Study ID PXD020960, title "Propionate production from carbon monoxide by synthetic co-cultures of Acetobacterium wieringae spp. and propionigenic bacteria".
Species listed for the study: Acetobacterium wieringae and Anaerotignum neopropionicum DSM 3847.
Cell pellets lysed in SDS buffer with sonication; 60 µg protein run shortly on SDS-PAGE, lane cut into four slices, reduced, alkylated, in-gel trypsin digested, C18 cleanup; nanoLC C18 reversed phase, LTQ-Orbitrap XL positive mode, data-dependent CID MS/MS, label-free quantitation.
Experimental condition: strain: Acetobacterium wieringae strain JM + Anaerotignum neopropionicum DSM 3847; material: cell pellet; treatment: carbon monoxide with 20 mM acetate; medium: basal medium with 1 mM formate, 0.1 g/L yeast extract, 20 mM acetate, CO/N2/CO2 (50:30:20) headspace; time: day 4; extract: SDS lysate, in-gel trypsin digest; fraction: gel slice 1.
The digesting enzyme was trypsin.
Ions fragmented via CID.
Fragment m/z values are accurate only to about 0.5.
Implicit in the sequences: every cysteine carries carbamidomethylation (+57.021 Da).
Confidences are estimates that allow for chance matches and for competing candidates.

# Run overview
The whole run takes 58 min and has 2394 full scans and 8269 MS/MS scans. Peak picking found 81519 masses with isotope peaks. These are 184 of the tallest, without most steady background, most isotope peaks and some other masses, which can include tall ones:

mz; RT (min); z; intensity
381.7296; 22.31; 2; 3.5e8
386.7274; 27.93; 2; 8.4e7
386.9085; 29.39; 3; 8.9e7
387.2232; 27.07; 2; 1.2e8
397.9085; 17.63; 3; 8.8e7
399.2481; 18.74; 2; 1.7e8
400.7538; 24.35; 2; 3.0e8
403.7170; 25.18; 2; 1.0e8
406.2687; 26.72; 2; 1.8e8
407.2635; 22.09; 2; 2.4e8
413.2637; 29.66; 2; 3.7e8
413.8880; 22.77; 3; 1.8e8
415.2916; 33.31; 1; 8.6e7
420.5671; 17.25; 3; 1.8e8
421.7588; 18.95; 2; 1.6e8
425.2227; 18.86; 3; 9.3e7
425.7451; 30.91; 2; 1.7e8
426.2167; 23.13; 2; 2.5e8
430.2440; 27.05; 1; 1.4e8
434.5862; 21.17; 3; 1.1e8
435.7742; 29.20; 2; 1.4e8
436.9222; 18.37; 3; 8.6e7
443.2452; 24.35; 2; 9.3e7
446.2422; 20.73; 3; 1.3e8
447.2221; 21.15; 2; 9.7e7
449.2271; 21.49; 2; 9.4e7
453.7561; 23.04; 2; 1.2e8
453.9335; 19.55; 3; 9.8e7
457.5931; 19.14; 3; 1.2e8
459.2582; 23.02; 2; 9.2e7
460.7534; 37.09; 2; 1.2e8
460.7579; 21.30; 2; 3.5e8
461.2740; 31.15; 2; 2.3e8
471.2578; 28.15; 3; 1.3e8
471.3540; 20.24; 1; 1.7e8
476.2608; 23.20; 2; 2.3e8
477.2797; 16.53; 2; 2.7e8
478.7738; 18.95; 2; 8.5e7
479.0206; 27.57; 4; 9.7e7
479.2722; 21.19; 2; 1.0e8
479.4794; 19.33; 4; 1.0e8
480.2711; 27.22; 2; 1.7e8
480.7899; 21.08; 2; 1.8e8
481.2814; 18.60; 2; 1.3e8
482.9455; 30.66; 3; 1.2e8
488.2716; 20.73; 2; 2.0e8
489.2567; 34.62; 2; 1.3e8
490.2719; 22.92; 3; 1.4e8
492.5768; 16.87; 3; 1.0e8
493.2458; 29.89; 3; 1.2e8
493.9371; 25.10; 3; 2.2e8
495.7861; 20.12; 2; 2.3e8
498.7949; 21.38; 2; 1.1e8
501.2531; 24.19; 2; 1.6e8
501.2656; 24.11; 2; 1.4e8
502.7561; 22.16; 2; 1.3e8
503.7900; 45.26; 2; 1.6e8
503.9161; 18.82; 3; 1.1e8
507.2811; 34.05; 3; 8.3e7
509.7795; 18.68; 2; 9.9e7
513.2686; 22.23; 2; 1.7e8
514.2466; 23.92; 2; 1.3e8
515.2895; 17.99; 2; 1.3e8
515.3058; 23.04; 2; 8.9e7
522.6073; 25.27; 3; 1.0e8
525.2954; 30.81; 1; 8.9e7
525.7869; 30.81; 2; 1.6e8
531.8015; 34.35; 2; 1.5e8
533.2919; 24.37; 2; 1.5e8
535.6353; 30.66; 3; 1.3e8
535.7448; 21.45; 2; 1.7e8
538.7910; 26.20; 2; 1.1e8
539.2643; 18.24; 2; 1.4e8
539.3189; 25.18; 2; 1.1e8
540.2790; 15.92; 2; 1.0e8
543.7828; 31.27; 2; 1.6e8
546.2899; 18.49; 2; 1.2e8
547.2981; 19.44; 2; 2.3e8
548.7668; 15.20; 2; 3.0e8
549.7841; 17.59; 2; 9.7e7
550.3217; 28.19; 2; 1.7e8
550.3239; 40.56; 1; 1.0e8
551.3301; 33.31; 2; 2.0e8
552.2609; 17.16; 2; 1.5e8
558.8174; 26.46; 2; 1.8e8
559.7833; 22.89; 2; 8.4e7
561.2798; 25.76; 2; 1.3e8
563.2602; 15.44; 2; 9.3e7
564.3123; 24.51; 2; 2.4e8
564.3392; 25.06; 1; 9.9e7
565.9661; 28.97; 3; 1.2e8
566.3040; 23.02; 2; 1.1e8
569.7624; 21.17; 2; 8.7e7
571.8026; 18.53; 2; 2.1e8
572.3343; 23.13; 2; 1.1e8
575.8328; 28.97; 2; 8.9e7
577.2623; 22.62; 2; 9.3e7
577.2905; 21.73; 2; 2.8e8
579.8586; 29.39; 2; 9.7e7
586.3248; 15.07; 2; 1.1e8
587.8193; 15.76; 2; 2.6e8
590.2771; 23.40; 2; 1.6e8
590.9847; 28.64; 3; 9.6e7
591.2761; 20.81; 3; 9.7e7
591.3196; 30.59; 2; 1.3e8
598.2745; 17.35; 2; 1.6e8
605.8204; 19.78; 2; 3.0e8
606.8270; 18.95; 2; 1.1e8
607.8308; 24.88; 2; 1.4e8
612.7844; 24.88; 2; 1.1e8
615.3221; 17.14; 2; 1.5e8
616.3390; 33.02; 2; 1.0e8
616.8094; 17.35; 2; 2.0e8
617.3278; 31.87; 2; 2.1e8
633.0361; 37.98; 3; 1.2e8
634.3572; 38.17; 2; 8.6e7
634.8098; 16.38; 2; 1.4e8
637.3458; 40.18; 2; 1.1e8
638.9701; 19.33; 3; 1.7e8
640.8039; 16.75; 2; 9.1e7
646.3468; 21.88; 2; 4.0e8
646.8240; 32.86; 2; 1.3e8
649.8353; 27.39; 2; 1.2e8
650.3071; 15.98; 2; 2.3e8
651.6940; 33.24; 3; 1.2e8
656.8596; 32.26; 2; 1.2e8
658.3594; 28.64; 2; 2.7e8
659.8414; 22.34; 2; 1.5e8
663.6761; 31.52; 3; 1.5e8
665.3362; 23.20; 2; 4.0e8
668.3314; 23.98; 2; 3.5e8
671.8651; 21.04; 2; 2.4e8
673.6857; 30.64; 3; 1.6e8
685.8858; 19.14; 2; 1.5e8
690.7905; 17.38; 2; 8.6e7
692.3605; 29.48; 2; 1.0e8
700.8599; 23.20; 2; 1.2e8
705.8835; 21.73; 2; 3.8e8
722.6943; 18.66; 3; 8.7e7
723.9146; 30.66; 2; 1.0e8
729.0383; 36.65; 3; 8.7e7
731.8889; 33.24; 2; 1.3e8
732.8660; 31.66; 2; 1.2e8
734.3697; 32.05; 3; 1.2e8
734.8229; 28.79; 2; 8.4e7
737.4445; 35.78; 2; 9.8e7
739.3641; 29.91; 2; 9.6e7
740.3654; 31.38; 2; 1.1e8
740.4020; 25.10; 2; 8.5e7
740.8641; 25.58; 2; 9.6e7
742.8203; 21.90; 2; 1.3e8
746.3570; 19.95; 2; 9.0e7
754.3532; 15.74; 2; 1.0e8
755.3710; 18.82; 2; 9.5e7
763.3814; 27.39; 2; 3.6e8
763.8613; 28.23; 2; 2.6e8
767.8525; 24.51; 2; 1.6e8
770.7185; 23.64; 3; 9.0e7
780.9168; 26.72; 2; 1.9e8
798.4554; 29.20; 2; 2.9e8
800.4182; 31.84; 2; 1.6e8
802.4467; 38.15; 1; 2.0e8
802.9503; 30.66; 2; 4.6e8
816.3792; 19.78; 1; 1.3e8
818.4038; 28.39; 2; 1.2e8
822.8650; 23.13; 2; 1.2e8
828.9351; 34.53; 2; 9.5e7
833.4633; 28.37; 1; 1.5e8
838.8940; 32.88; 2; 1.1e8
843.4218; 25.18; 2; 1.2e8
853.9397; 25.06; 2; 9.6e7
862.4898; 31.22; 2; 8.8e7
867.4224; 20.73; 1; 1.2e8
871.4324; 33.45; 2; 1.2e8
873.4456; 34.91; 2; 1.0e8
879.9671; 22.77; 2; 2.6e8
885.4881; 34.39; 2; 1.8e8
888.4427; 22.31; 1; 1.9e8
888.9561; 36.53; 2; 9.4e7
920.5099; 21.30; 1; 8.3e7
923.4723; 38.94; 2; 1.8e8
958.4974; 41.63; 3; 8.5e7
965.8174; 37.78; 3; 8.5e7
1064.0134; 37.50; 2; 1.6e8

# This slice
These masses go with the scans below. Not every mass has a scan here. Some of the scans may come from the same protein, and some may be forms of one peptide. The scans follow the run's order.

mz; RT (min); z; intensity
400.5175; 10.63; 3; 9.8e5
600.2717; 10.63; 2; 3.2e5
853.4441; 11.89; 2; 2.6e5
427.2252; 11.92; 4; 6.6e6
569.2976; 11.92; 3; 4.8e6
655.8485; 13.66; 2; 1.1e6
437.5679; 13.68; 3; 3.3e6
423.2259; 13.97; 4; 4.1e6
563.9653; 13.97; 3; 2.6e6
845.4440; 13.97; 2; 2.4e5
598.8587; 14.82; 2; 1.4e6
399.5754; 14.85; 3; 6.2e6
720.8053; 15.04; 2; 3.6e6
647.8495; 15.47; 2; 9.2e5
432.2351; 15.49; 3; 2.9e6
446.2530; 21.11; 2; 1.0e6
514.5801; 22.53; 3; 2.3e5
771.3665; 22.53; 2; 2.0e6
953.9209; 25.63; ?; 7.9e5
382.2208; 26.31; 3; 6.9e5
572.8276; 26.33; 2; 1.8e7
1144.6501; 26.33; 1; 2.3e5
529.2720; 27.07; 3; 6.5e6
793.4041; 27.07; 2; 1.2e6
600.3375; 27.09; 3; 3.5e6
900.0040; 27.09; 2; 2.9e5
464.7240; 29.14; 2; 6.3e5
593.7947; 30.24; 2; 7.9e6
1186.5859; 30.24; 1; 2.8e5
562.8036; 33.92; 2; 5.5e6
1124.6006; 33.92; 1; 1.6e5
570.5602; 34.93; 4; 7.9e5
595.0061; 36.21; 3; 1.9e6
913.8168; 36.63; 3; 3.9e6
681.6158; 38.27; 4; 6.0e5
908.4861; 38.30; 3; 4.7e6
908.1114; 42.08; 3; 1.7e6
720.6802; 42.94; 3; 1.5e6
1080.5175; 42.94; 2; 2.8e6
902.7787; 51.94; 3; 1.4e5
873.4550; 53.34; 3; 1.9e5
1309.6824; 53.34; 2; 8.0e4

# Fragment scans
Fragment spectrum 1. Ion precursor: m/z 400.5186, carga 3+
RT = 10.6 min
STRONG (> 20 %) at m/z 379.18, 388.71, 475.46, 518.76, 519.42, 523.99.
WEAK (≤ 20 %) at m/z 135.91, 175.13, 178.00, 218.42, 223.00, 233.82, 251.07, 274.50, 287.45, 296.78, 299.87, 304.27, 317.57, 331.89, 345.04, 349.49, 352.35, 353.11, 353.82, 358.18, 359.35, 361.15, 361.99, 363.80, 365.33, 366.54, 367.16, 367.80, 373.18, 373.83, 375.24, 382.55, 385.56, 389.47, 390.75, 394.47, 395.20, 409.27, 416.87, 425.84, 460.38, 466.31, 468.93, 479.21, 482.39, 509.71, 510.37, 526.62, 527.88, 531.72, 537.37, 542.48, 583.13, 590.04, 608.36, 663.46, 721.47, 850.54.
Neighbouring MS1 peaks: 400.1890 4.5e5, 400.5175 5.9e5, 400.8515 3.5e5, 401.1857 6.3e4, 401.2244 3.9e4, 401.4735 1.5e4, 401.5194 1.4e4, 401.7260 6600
Peptide: YSVEECKER [99%]
Peak labels:
y_2: 304.27
y_4 2+: 296.78
y_5 2+: 361.15
y_6: 850.54
y_6 2+: 425.84
y_7 2+: 475.46
y_8 2+: 518.76
b_2: 251.07
y_6-H2O 2+: 416.87
y_7-H2O 2+: 466.31
a_2: 223.00
prec-H2O 3+: 394.47

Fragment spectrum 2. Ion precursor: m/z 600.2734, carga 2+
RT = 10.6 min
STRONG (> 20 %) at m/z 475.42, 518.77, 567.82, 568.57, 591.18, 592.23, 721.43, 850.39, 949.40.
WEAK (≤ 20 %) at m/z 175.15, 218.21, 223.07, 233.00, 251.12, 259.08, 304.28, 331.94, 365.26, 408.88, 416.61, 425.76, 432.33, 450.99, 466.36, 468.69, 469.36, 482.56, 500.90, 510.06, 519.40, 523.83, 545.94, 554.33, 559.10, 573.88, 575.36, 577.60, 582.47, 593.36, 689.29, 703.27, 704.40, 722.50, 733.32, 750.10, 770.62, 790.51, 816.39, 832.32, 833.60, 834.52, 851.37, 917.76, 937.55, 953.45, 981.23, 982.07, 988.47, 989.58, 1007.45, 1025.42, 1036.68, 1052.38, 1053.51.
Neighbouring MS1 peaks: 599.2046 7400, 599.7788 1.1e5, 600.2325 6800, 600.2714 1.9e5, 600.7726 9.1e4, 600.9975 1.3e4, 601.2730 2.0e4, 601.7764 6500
Same neutral mass as scan 1, in a different charge state and at about the same time. Shared peaks include scan 1's b_2, y_2, y_6, y_7 2+ and y_8 2+.
Peptide: YSVEECKER [99%]
Peak labels:
y_1: 175.15
y_2: 304.28
y_3: 432.33
y_5: 721.43
y_6: 850.39
y_7: 949.40
y_7 2+: 475.42
y_8 2+: 518.77
b_2: 251.12
b_8: 1025.42
y_4-NH3: 575.36
y_5-H2O: 703.27
y_6-H2O: 832.32
y_6-H2O 2+: 416.61
b_2-H2O: 233.00
b_8-H2O: 1007.45
a_2: 223.07
prec-H2O 2+: 591.18
y_5 isotope: 722.50
y_6 isotope: 851.37

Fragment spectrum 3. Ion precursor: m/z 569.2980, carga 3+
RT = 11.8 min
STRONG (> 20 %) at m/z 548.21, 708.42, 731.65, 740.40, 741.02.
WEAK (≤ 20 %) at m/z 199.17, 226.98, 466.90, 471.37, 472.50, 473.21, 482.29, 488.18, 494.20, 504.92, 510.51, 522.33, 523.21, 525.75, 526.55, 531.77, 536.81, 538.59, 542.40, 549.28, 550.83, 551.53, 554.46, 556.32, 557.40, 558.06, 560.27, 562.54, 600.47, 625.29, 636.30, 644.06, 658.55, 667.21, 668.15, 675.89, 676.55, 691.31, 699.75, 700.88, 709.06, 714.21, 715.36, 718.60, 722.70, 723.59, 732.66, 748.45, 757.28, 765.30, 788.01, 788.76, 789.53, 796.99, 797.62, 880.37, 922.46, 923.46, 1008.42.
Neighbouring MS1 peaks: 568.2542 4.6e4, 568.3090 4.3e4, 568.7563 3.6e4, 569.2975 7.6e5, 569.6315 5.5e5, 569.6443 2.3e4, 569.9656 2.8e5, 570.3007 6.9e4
Peptide: LIETIKKDENNNM(+15.99)K [99%]
Peak labels:
y_5: 636.30
y_6: 765.30
y_7: 880.37
y_8: 1008.42
y_8 2+: 504.92
y_10 2+: 625.29
y_11 2+: 675.89
y_12 2+: 740.40
y_12 3+: 494.20
y_13 2+: 796.99
y_13 3+: 531.77
y_12-H2O 2+: 731.65
y_12-H2O 3+: 488.18
a_2: 199.17

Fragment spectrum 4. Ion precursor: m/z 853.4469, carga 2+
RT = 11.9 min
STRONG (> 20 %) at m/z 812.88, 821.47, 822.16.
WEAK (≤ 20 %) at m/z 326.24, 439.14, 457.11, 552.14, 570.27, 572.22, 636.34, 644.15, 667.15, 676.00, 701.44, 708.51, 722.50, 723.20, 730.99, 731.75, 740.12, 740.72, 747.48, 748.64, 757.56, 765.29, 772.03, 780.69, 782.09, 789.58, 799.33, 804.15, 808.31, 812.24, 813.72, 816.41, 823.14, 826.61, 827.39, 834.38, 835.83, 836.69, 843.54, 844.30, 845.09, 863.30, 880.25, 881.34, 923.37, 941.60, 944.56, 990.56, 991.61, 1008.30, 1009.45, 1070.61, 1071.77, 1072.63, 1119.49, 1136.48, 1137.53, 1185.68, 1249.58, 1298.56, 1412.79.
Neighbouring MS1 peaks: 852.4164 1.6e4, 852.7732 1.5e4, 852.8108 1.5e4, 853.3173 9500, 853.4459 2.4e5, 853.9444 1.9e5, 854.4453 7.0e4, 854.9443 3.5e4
The same neutral mass as scan 3, in a different charge state and at about the same time. Recurring here: scan 3's y_5, y_6, y_7, y_8 and y_11 2+.
Peptide: LIETIKKDENNNM(+15.99)K [99%]
Peak labels:
y_5: 636.34
y_6: 765.29
y_7: 880.25
y_8: 1008.30
y_9: 1136.48
y_11 2+: 676.00
b_5: 570.27
b_7: 826.61
b_8: 941.60
b_9: 1070.61
y_7-NH3: 863.30
y_8-H2O: 990.56
b_5-H2O: 552.14
prec-H2O 2+: 844.30
y_7 isotope: 881.34
y_8 isotope: 1009.45
b_9 isotope: 1071.77
y_9 isotope: 1137.53

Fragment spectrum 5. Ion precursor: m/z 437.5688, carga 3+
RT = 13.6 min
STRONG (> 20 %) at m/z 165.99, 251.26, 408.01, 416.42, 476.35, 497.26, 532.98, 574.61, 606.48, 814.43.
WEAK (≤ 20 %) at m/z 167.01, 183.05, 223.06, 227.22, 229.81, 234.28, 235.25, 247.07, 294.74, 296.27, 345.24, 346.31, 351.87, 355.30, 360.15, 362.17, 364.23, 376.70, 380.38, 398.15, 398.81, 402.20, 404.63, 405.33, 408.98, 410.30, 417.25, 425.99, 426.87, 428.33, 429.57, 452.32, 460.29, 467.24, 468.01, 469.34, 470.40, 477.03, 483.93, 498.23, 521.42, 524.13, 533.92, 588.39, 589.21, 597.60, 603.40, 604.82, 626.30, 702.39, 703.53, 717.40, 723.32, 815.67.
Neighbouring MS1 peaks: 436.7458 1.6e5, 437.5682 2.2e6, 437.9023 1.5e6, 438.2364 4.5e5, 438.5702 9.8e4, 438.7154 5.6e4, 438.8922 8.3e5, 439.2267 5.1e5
Peptide: VM(+15.99)LHPEKDGLR [99%]
Peak labels:
y_3: 345.24
y_4: 460.29
y_5: 588.39
y_6: 717.40
y_7: 814.43
y_7 2+: 408.01
y_8 2+: 476.35
y_9 2+: 532.98
y_10 2+: 606.48
b_2: 247.07
b_3: 360.15
b_4: 497.26
b_6: 723.32
b_6 2+: 362.17
b_7 2+: 425.99
b_8 2+: 483.93
a_4: 469.34
b_4 isotope: 498.23
y_5 isotope: 589.21

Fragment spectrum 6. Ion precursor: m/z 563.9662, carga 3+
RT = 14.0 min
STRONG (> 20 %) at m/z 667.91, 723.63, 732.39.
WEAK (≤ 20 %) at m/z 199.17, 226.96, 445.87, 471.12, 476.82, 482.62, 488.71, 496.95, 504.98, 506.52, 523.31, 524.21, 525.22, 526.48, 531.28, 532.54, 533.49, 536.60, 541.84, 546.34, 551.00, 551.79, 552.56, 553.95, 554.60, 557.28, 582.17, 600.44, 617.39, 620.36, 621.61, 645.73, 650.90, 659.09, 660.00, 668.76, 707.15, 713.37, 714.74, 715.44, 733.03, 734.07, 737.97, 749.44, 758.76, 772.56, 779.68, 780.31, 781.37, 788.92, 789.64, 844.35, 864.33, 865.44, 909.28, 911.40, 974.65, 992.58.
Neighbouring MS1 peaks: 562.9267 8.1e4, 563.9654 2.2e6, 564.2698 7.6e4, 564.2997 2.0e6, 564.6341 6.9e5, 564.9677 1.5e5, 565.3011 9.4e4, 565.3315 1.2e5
Relative to scan 3, the neutral mass is about 16.00 Da lighter. Shifted by that mass, divided by the ion's charge: that scan's y_5 to 620.36, y_6 to 749.44, y_8 2+ to 496.95, y_10 2+ to 617.39, y_11 2+ to 667.91.
Peptide: LIETIKKDENNNMK [99%]
Peak labels:
y_5: 620.36
y_6: 749.44
y_8 2+: 496.95
y_10 2+: 617.39
y_11 2+: 667.91
y_12 2+: 732.39
y_13 2+: 788.92
y_13 3+: 526.48
b_12 2+: 707.15
y_11-H2O 2+: 659.09
y_12-H2O 2+: 723.63
a_2: 199.17
y_12 3+ or y_8-NH3 2+: 488.71

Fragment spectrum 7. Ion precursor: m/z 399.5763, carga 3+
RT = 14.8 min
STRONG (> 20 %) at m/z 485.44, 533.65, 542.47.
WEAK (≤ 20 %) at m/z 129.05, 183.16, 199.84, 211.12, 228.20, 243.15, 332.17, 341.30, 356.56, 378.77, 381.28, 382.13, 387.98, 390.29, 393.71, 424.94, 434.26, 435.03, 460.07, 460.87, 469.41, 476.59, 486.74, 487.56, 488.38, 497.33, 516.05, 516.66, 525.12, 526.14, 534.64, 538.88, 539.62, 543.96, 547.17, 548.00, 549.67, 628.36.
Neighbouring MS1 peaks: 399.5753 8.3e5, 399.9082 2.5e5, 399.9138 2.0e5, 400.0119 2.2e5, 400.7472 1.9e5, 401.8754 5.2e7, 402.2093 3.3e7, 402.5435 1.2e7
Peptide: INTRPVNAALK [98%]
Peak labels:
y_8 2+: 435.03
y_10 2+: 542.47
b_2: 228.20
b_6 2+: 341.30
y_10-H2O 2+: 533.65
b_4 or y_9 2+: 485.44
prec-H2O 3+: 393.71

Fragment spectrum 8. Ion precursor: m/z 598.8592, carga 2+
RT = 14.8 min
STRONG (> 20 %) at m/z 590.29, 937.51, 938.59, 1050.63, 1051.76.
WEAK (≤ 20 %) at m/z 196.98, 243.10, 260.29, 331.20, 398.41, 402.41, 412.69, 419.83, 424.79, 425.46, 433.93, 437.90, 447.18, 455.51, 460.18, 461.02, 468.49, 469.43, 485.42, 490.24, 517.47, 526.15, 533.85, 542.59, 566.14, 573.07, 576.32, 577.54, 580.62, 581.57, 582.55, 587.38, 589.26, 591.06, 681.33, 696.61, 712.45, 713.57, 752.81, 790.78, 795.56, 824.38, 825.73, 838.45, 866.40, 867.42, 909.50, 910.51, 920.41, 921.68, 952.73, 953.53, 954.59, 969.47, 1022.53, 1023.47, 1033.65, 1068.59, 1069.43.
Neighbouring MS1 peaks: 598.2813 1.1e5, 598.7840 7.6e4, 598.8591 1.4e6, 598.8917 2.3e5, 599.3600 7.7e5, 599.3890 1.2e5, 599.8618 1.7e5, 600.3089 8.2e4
Peptide: INTRPVNAALK [99%]
Peak labels:
y_2: 260.29
y_3: 331.20
y_4: 402.41
y_7: 712.45
y_9: 969.47
b_6: 681.33
b_7: 795.56
b_8: 866.40
b_8 2+: 433.93
b_9: 937.51
b_9 2+: 469.43
b_10: 1050.63
y_2-NH3: 243.10
b_10-NH3: 1033.65
a_9: 909.50
a_10: 1022.53
b_4 or y_9 2+: 485.42
y_7 isotope: 713.57
b_8 isotope: 867.42
b_9 isotope: 938.59
b_10 isotope: 1051.76

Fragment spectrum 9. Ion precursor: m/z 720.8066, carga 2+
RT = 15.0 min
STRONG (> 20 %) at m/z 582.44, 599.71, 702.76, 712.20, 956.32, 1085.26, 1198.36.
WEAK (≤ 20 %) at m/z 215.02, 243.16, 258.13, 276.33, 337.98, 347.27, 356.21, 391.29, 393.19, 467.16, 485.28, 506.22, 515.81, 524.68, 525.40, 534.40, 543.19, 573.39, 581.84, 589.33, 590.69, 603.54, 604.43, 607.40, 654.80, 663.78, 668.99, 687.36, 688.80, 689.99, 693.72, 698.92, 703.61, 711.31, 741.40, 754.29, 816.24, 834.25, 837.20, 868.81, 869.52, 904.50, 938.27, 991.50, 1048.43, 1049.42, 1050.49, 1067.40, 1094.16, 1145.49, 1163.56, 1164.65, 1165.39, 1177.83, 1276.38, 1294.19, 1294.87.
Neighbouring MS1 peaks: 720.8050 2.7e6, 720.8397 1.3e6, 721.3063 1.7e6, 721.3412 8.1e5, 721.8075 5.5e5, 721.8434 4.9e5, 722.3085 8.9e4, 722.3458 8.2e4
Peptide: EILESDM(+15.99)TDDEK [99%]
Peak labels:
y_2: 276.33
y_3: 391.29
y_4: 506.22
y_5: 607.40
y_6: 754.29
y_7: 869.52
y_8: 956.32
y_9: 1085.26
y_9 2+: 543.19
y_10: 1198.36
y_10 2+: 599.71
b_2: 243.16
b_3: 356.21
b_4: 485.28
b_6: 687.36
b_7: 834.25
b_9: 1050.49
b_10: 1165.39
y_2-H2O: 258.13
y_5-H2O: 589.33
y_8-H2O: 938.27
y_9-H2O: 1067.40
y_10-H2O 2+: 590.69
b_4-H2O: 467.16
b_7-H2O: 816.24
b_11-H2O: 1276.38
a_2: 215.02
prec-H2O 2+: 712.20

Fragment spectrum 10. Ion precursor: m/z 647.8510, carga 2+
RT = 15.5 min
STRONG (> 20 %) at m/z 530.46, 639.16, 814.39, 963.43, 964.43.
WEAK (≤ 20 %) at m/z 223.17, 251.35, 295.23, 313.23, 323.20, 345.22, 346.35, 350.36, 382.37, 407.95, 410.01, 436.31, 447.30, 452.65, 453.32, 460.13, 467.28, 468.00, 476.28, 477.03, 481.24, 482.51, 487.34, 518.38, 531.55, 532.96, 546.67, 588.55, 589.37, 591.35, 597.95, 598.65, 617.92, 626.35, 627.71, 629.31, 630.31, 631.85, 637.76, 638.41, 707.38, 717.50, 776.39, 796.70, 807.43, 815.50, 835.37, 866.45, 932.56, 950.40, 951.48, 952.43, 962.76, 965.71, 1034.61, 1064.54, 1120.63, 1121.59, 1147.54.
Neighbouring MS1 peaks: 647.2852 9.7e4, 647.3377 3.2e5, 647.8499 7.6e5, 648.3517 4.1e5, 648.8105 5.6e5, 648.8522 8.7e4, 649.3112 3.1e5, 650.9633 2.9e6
Compared with scan 5, this peptide measures about 16.00 Da lighter. Shared peaks include that scan's y_3, y_4, y_6, y_7, y_8 2+ and y_9 2+. Shifted by that mass: that scan's b_4 to 481.24, b_6 to 707.38.
Peptide: VMLHPEKDGLR [99%]
Peak labels:
y_3: 345.22
y_4: 460.13
y_6: 717.50
y_7: 814.39
y_8: 951.48
y_8 2+: 476.28
y_9: 1064.54
y_9 2+: 532.96
b_4: 481.24
b_6: 707.38
b_7: 835.37
b_8: 950.40
b_10: 1120.63
b_8-H2O: 932.56
a_4: 453.32
a_7: 807.43
prec-H2O 2+: 639.16
y_7 isotope: 815.50
y_8 isotope: 952.43
b_10 isotope: 1121.59

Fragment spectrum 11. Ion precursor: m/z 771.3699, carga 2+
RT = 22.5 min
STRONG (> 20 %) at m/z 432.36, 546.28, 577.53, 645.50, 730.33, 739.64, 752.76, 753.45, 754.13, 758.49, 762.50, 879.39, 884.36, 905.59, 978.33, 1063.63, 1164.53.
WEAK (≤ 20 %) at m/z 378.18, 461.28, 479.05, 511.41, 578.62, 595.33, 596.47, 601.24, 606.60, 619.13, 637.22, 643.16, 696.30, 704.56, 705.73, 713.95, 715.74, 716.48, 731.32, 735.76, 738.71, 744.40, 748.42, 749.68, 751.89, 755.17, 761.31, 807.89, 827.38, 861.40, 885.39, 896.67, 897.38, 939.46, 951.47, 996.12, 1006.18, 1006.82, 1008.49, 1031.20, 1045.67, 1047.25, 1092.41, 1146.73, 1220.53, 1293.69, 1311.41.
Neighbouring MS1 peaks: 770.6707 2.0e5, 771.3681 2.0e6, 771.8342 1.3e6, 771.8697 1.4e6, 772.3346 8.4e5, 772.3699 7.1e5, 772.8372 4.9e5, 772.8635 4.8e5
Peptide: M(+15.99)TETGTFIVNGAER [99%]
Peak labels:
y_4: 432.36
y_5: 546.28
y_6: 645.50
y_7: 758.49
y_8: 905.59
y_9: 1006.82
y_10: 1063.63
y_11: 1164.53
y_12: 1293.69
b_3: 378.18
b_4: 479.05
b_6: 637.22
b_8: 897.38
y_10-H2O: 1045.67
y_11-H2O: 1146.73
b_4-H2O: 461.28
b_6-H2O: 619.13
b_8-H2O: 879.39
b_10-H2O: 1092.41
b_12-H2O: 1220.53
prec-H2O 2+: 762.50

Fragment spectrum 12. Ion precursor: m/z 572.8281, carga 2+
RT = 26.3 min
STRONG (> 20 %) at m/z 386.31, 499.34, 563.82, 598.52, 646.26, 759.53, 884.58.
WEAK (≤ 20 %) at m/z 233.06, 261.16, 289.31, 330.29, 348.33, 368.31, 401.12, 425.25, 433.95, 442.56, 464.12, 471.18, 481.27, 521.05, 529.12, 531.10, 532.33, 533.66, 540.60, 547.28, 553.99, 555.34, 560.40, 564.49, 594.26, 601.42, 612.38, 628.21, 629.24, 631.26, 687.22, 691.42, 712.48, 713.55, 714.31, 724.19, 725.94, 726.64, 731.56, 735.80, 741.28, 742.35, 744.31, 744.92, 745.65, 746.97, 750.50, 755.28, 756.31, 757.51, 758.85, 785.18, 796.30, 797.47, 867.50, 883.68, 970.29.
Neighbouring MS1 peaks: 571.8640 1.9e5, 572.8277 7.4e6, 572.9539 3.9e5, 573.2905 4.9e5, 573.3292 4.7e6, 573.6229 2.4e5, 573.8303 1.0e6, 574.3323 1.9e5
Peptide: LFSAQVIPNR [99%]
Peak labels:
y_2: 289.31
y_3: 386.31
y_4: 499.34
y_5: 598.52
y_6: 726.64
y_7: 797.47
y_8: 884.58
b_2: 261.16
b_3: 348.33
b_5: 547.28
b_6: 646.26
b_7: 759.53
y_3-H2O: 368.31
y_8-NH3: 867.50
b_3-H2O: 330.29
prec-H2O 2+: 563.82

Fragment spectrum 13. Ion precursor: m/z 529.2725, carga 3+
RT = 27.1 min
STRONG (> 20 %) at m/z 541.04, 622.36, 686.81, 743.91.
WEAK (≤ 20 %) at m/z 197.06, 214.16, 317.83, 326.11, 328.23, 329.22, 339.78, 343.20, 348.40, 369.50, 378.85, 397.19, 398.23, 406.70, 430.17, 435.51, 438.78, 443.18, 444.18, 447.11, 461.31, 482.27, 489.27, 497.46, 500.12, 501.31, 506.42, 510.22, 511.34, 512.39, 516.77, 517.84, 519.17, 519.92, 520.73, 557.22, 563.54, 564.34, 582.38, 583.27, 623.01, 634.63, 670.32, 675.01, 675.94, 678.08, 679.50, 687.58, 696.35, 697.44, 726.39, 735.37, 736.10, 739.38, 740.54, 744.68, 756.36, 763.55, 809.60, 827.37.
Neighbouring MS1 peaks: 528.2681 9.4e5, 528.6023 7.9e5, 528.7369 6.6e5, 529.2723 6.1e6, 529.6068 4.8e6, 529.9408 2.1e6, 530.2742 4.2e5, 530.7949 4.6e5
Peptide: VNEYGFIEAPYRK [99%]
Peak labels:
y_6: 763.55
y_9 2+: 541.04
y_10 2+: 622.36
y_11 2+: 686.81
y_12 2+: 743.91
b_2: 214.16
b_3: 343.20
y_11-H2O 2+: 678.08

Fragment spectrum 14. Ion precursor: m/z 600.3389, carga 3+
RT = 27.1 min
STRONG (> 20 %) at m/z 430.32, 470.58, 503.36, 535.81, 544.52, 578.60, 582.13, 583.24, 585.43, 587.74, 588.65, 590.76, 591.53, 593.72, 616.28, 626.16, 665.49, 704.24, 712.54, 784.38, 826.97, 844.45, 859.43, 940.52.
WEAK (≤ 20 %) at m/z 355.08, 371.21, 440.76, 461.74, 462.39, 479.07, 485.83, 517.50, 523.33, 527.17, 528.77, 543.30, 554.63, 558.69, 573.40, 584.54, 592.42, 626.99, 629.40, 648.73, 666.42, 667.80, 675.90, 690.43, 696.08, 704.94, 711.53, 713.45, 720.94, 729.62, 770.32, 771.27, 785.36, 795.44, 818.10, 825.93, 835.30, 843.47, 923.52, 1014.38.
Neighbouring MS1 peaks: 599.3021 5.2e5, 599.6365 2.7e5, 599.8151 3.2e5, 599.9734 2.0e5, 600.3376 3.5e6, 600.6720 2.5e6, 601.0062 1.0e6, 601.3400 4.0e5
Peptide: IKEVIEM(+15.99)PNLIEVQK [99%]
Peak labels:
y_4: 503.36
y_5: 616.28
y_6: 729.62
y_8: 940.52
y_9 2+: 544.52
y_11 2+: 665.49
b_3: 371.21
b_5: 583.24
b_7: 859.43
b_7 2+: 430.32
b_8 2+: 479.07
b_9 2+: 535.81
b_11 2+: 648.73
b_14 2+: 826.97
y_6-H2O: 711.53
b_14-H2O 2+: 818.10
y_7 or y_14 2+: 843.47

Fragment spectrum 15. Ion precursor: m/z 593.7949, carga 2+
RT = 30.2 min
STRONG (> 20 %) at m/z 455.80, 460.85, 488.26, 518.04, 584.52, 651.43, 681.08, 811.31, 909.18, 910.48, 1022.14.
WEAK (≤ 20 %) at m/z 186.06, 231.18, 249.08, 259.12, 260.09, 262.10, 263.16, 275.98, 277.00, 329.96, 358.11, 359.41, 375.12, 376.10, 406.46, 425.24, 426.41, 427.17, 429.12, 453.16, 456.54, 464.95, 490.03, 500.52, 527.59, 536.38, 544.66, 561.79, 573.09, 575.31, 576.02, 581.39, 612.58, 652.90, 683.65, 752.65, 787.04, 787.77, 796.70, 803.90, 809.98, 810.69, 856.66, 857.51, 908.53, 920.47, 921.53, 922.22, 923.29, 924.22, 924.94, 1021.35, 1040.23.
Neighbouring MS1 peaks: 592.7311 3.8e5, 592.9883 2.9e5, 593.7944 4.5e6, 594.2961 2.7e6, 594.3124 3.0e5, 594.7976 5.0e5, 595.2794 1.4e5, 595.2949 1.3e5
Peptide: EFVCYEVLK [99%]
Peak labels:
y_2: 260.09
y_3: 359.41
y_4: 488.26
y_5: 651.43
y_6: 811.31
y_6 2+: 406.46
y_7: 910.48
y_7 2+: 455.80
b_2: 277.00
b_4: 536.38
b_2-H2O: 259.12
b_3-H2O: 358.11
b_4-H2O: 518.04
b_5-H2O: 681.08
a_2: 249.08
prec-H2O 2+: 584.52

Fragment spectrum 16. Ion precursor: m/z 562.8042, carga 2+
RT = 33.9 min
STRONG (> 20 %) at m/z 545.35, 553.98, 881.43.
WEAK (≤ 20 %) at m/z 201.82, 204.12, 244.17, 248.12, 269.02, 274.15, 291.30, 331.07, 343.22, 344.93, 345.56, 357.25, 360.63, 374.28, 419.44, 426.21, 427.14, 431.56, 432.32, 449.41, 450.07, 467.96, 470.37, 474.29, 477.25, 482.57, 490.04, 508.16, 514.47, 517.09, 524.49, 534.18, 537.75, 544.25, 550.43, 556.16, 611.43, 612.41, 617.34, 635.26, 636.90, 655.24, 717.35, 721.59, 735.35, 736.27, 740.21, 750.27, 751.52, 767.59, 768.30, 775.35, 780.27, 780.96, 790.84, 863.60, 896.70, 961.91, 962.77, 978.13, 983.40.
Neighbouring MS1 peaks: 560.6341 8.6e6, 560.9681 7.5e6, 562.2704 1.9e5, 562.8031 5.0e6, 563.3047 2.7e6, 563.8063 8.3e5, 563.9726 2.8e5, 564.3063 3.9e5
Peptide: DQTYFIPLK [99%]
Peak labels:
y_3: 357.25
y_4: 470.37
y_5: 617.34
y_6: 780.27
y_7: 881.43
b_2: 244.17
b_4: 508.16
b_5: 655.24
b_6: 768.30
b_4-H2O: 490.04
b_6-H2O: 750.27
prec-H2O 2+: 553.98

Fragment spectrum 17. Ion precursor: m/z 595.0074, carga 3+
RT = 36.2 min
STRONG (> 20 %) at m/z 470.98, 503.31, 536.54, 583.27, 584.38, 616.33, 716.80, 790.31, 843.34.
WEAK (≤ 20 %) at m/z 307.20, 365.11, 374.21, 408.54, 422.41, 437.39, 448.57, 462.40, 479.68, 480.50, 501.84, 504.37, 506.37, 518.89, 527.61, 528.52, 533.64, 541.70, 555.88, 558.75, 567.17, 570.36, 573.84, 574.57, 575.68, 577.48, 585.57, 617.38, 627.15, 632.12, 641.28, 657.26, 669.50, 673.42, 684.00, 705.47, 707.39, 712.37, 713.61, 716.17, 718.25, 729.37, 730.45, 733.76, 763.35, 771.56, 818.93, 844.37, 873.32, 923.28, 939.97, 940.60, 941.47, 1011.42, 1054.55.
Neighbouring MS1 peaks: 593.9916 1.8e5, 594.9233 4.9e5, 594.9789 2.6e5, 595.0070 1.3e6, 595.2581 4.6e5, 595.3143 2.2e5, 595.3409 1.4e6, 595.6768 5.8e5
Compared with scan 14, this peptide measures about 15.99 Da lighter. Recurring here: scan 14's b_5, y_4, y_5 and y_6. Moved by the same mass, divided by the ion's charge: scan 14's b_14 2+ to 818.93, y_9 2+ to 536.54.
Peptide: IKEVIEMPNLIEVQK [99%]
Peak labels:
y_3: 374.21
y_4: 503.31
y_5: 616.33
y_6: 729.37
y_9 2+: 536.54
y_13 2+: 771.56
b_5: 583.27
b_6: 712.37
b_9: 1054.55
b_12 2+: 705.47
b_14 2+: 818.93
y_8 2+ or b_8 2+: 470.98
b_9 2+ or y_9-H2O 2+: 527.61
b_7 or y_7: 843.34
y_8 or b_8: 940.60
y_4 isotope: 504.37
y_5 isotope: 617.38

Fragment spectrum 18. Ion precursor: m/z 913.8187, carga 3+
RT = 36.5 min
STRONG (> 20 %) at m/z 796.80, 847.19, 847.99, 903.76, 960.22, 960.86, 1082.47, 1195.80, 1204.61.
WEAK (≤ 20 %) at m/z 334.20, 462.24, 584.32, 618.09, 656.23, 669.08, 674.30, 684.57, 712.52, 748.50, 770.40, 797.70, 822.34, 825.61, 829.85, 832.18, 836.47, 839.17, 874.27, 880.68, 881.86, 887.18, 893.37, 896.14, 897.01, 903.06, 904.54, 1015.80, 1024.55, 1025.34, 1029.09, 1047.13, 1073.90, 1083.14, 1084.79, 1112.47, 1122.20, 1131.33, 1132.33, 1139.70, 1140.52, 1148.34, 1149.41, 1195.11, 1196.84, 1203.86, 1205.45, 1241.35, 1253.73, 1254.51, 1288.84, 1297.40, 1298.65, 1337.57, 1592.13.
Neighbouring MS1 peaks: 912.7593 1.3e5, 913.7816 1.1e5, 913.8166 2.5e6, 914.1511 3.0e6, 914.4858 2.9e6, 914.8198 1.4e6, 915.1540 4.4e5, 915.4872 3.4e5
Peptide: M(+15.99)SVQDDEILTPQGLINTRPVNAALK [99%]
Peak labels:
y_7: 712.52
y_15 2+: 796.80
y_16 2+: 847.19
y_17 2+: 903.76
y_18 2+: 960.22
y_19 2+: 1024.55
y_20 2+: 1082.47
y_21 2+: 1139.70
y_22 2+: 1203.86
b_3: 334.20
b_4: 462.24
b_10: 1148.34
b_24 2+: 1297.40
b_6-H2O: 674.30
y_22-NH3 2+ or y_22-H2O 2+: 1195.11
b_10 isotope: 1149.41

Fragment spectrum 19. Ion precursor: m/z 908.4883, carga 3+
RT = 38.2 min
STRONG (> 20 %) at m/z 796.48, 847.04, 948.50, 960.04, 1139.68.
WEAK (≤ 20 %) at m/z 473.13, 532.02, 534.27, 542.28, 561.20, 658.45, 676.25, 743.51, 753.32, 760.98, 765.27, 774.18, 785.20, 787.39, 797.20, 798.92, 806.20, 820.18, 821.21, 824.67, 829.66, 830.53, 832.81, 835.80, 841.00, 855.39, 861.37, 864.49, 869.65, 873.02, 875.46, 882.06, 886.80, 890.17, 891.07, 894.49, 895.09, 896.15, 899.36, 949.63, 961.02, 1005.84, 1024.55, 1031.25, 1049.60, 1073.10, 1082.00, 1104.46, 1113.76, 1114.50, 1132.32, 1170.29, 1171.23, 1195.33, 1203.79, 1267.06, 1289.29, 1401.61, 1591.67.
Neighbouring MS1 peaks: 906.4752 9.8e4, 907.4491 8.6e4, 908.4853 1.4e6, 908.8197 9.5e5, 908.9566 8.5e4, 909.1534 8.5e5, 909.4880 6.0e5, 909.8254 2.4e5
Relative to scan 18, this peptide measures about 15.99 Da lighter. Shared peaks include that scan's y_15 2+, y_16 2+, y_18 2+, y_19 2+, y_20 2+, y_21 2+ and y_22 2+. Shifted by that mass, divided by the ion's charge: scan 18's b_24 2+ to 1289.29.
Peptide: MSVQDDEILTPQGLINTRPVNAALK [90%]
Peak labels:
y_15 2+: 796.48
y_16 2+: 847.04
y_18 2+: 960.04
y_19 2+: 1024.55
y_20 2+: 1082.00
y_21 2+: 1139.68
y_22 2+: 1203.79
b_5: 561.20
b_6: 676.25
b_24 2+: 1289.29
y_17-H2O 2+: 894.49
b_10-H2O: 1114.50

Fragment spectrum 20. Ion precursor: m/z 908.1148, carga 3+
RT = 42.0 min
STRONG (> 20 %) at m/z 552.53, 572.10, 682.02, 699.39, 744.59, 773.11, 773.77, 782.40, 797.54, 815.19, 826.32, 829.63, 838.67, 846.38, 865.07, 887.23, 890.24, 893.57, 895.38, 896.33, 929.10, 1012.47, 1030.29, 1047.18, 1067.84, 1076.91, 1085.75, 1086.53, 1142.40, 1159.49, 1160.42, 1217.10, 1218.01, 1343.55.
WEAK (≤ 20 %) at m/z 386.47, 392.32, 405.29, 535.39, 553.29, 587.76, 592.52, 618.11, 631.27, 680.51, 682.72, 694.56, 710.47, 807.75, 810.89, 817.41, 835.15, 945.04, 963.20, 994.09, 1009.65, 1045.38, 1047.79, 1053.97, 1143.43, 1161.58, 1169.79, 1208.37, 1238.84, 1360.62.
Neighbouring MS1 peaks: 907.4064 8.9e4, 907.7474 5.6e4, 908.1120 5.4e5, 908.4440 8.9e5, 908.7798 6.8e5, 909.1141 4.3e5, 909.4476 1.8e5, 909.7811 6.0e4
Peptide: LRPGEPPTVESAQSLLNSM(+15.99)FFDDR [99%]
Peak labels:
y_3: 405.29
y_5: 699.39
y_6: 846.38
y_8: 1047.18
y_9: 1160.42
y_11: 1360.62
y_19 2+: 1085.75
b_12 2+: 618.11
b_13 2+: 682.02
b_15 2+: 782.40
b_16 2+: 838.67
b_17 2+: 895.38
b_19 2+: 1012.47
b_20 2+: 1086.53
b_21 2+: 1159.49
b_22 2+: 1217.10
y_8-NH3: 1030.29
y_11-NH3: 1343.55
b_15-H2O 2+: 773.11
b_16-H2O 2+: 829.63
y_9 isotope: 1161.58

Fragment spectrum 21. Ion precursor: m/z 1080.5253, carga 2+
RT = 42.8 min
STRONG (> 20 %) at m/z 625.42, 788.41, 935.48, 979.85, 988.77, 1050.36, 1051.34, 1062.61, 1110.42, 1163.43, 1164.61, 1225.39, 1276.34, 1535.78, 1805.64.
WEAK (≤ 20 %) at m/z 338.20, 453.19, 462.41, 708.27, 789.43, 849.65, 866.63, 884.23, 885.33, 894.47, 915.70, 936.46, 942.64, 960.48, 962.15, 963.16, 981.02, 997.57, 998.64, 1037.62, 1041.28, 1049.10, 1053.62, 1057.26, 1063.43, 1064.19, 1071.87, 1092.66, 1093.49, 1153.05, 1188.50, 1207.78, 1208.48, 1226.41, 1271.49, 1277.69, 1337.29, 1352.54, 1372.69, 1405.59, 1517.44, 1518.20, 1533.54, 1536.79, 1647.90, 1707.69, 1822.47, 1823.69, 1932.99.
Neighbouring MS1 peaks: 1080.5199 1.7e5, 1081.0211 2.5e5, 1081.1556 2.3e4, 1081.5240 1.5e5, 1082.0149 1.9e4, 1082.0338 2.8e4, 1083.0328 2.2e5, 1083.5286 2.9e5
Peptide: ALGLGTNQEILDFYGDDYR [90%]
Peak labels:
y_2: 338.20
y_3: 453.19
y_5: 625.42
y_6: 788.41
y_7: 935.48
y_8: 1050.36
y_9: 1163.43
y_10: 1276.34
y_11: 1405.59
y_12: 1533.54
y_13: 1647.90
y_15: 1805.64
y_17 2+: 988.77
b_9: 884.23
b_10: 997.57
b_11: 1110.42
b_12: 1225.39
b_13: 1372.69
b_14: 1535.78
b_16: 1707.69
y_15-H2O 2+: 894.47
b_11-H2O: 1092.66
b_12-H2O: 1207.78
b_12-NH3: 1208.48
y_6 isotope: 789.43
y_7 isotope: 936.46
b_10 isotope: 998.64
y_8 isotope: 1051.34
y_9 isotope: 1164.61
b_12 isotope: 1226.41
b_14 isotope: 1536.79

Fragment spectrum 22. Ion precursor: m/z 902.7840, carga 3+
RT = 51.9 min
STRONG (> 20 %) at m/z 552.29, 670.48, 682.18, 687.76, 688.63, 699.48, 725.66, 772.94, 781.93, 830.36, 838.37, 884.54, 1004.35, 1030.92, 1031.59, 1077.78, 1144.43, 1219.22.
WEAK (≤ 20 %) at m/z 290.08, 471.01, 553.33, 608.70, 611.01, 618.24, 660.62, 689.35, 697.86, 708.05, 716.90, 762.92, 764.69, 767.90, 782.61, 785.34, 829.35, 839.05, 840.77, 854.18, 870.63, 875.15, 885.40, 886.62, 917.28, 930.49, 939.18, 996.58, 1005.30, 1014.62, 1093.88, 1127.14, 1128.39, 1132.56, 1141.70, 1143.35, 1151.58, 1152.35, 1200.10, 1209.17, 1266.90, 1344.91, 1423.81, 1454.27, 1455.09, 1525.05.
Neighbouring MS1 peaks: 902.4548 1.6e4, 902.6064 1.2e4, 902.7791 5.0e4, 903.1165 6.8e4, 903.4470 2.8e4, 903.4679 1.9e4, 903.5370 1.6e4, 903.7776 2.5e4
Relative to scan 20, this peptide measures about 15.99 Da lighter. Recurring here: that scan's b_12 2+, b_13 2+, b_15 2+, b_16 2+ and y_5. Moved by the same mass, divided by the ion's charge: scan 20's b_19 2+ to 1004.35, b_21 2+ to 1151.58, b_22 2+ to 1209.17, y_6 to 830.36, y_8 to 1031.59.
Peptide: LRPGEPPTVESAQSLLNSMFFDDR [99%]
Peak labels:
y_2: 290.08
y_4: 552.29
y_5: 699.48
y_6: 830.36
y_7: 917.28
y_8: 1031.59
y_9: 1144.43
y_19 2+: 1077.78
y_22 2+: 1219.22
b_12 2+: 618.24
b_13 2+: 682.18
b_14 2+: 725.66
b_15 2+: 781.93
b_16 2+: 838.37
b_18 2+: 939.18
b_19 2+: 1004.35
b_21 2+: 1151.58
b_22 2+: 1209.17
b_23 2+: 1266.90
b_22-H2O 2+: 1200.10

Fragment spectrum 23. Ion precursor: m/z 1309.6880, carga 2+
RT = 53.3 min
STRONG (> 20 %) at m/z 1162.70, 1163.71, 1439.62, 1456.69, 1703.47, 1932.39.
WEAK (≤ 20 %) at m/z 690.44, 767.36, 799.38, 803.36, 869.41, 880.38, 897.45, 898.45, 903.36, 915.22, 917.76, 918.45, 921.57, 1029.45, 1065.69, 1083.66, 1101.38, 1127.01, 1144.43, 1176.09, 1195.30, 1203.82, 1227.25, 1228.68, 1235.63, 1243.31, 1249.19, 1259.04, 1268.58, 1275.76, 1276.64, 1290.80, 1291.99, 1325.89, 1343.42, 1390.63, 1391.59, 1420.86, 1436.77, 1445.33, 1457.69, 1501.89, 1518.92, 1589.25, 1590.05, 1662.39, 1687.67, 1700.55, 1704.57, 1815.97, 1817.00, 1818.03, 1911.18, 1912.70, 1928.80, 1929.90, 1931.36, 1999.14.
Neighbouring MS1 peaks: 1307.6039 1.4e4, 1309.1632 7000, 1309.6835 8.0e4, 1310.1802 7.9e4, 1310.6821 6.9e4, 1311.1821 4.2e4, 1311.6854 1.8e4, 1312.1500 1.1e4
Peptide: VIGNGFVDINAQDLPFDISDLDIK [90%]
Peak labels:
y_6: 690.44
y_7: 803.36
y_8: 918.45
y_9: 1065.69
y_10: 1162.70
y_11: 1275.76
y_12: 1390.63
y_13: 1518.92
y_14: 1590.05
y_15: 1703.47
y_16: 1817.00
y_22 2+: 1203.82
b_10: 1029.45
b_12: 1228.68
b_14: 1456.69
b_17: 1815.97
y_13-NH3: 1501.89
b_9-H2O: 897.45
b_11-NH3: 1083.66
b_13-H2O: 1325.89
b_14-NH3: 1439.62
b_18-H2O: 1911.18
b_19-NH3: 1999.14
y_10 isotope: 1163.71
y_11 isotope: 1276.64
y_12 isotope: 1391.59
b_14 isotope: 1457.69
y_15 isotope: 1704.57
y_16 isotope: 1818.03

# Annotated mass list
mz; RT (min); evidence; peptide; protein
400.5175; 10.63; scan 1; YSVEECKER; rpoB
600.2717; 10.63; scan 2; YSVEECKER; rpoB
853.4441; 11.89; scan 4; LIETIKKDENNNM(+15.99)K; rpoB
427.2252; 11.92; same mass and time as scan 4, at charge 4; LIETIKKDENNNM(+15.99)K; rpoB
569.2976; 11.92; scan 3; LIETIKKDENNNM(+15.99)K; rpoB
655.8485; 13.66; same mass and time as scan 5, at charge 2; VM(+15.99)LHPEKDGLR; rpoB
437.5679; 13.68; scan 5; VM(+15.99)LHPEKDGLR; rpoB
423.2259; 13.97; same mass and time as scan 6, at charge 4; LIETIKKDENNNMK; rpoB
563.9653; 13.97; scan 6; LIETIKKDENNNMK; rpoB
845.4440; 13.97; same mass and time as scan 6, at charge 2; LIETIKKDENNNMK; rpoB
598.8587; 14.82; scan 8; INTRPVNAALK; rpoB
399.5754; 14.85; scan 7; INTRPVNAALK; rpoB
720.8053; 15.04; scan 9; EILESDM(+15.99)TDDEK; rpoB
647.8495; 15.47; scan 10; VMLHPEKDGLR; rpoB
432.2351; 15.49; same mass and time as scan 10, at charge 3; VMLHPEKDGLR; rpoB
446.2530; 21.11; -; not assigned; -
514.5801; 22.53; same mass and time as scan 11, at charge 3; M(+15.99)TETGTFIVNGAER; rpoB
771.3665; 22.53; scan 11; M(+15.99)TETGTFIVNGAER; rpoB
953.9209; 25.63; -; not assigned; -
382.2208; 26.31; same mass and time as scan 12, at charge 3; LFSAQVIPNR; rpoB
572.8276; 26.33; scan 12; LFSAQVIPNR; rpoB
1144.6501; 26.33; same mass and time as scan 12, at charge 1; LFSAQVIPNR; rpoB
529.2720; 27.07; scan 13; VNEYGFIEAPYRK; rpoB
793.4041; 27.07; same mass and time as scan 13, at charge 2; VNEYGFIEAPYRK; rpoB
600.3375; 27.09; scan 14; IKEVIEM(+15.99)PNLIEVQK; rpoB
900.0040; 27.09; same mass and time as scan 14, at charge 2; IKEVIEM(+15.99)PNLIEVQK; rpoB
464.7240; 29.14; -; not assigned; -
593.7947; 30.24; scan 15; EFVCYEVLK; rpoB
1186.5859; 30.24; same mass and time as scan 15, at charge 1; EFVCYEVLK; rpoB
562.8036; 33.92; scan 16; DQTYFIPLK; rpoB
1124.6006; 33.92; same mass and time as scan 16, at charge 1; DQTYFIPLK; rpoB
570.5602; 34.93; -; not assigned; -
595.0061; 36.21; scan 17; IKEVIEMPNLIEVQK; rpoB
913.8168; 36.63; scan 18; M(+15.99)SVQDDEILTPQGLINTRPVNAALK; rpoB
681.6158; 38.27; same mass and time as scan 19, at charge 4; MSVQDDEILTPQGLINTRPVNAALK; rpoB
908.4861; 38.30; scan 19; MSVQDDEILTPQGLINTRPVNAALK; rpoB
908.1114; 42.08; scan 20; LRPGEPPTVESAQSLLNSM(+15.99)FFDDR; rpoB
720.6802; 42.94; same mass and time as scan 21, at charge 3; ALGLGTNQEILDFYGDDYR; rpoB
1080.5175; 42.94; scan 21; ALGLGTNQEILDFYGDDYR; rpoB
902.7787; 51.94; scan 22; LRPGEPPTVESAQSLLNSMFFDDR; rpoB
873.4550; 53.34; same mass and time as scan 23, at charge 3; VIGNGFVDINAQDLPFDISDLDIK; rpoB
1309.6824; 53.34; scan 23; VIGNGFVDINAQDLPFDISDLDIK; rpoB

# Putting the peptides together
- Scans 1, 2, 3, 4, 5, 6, 7, 8, 9, 10, 11, 12, 13, 14, 15, 16, 17, 18, 19, 20, 21, 22 and 23: 15 peptides of DNA-directed RNA polymerase subunit beta (rpoB, A0A1F2PEM3). These scans cover residues 2-12, 20-34, 77-94, 120-133, 158-167, 199-231, 244-267, 341-385, 460-484 and 562-574 of its 1223 residues.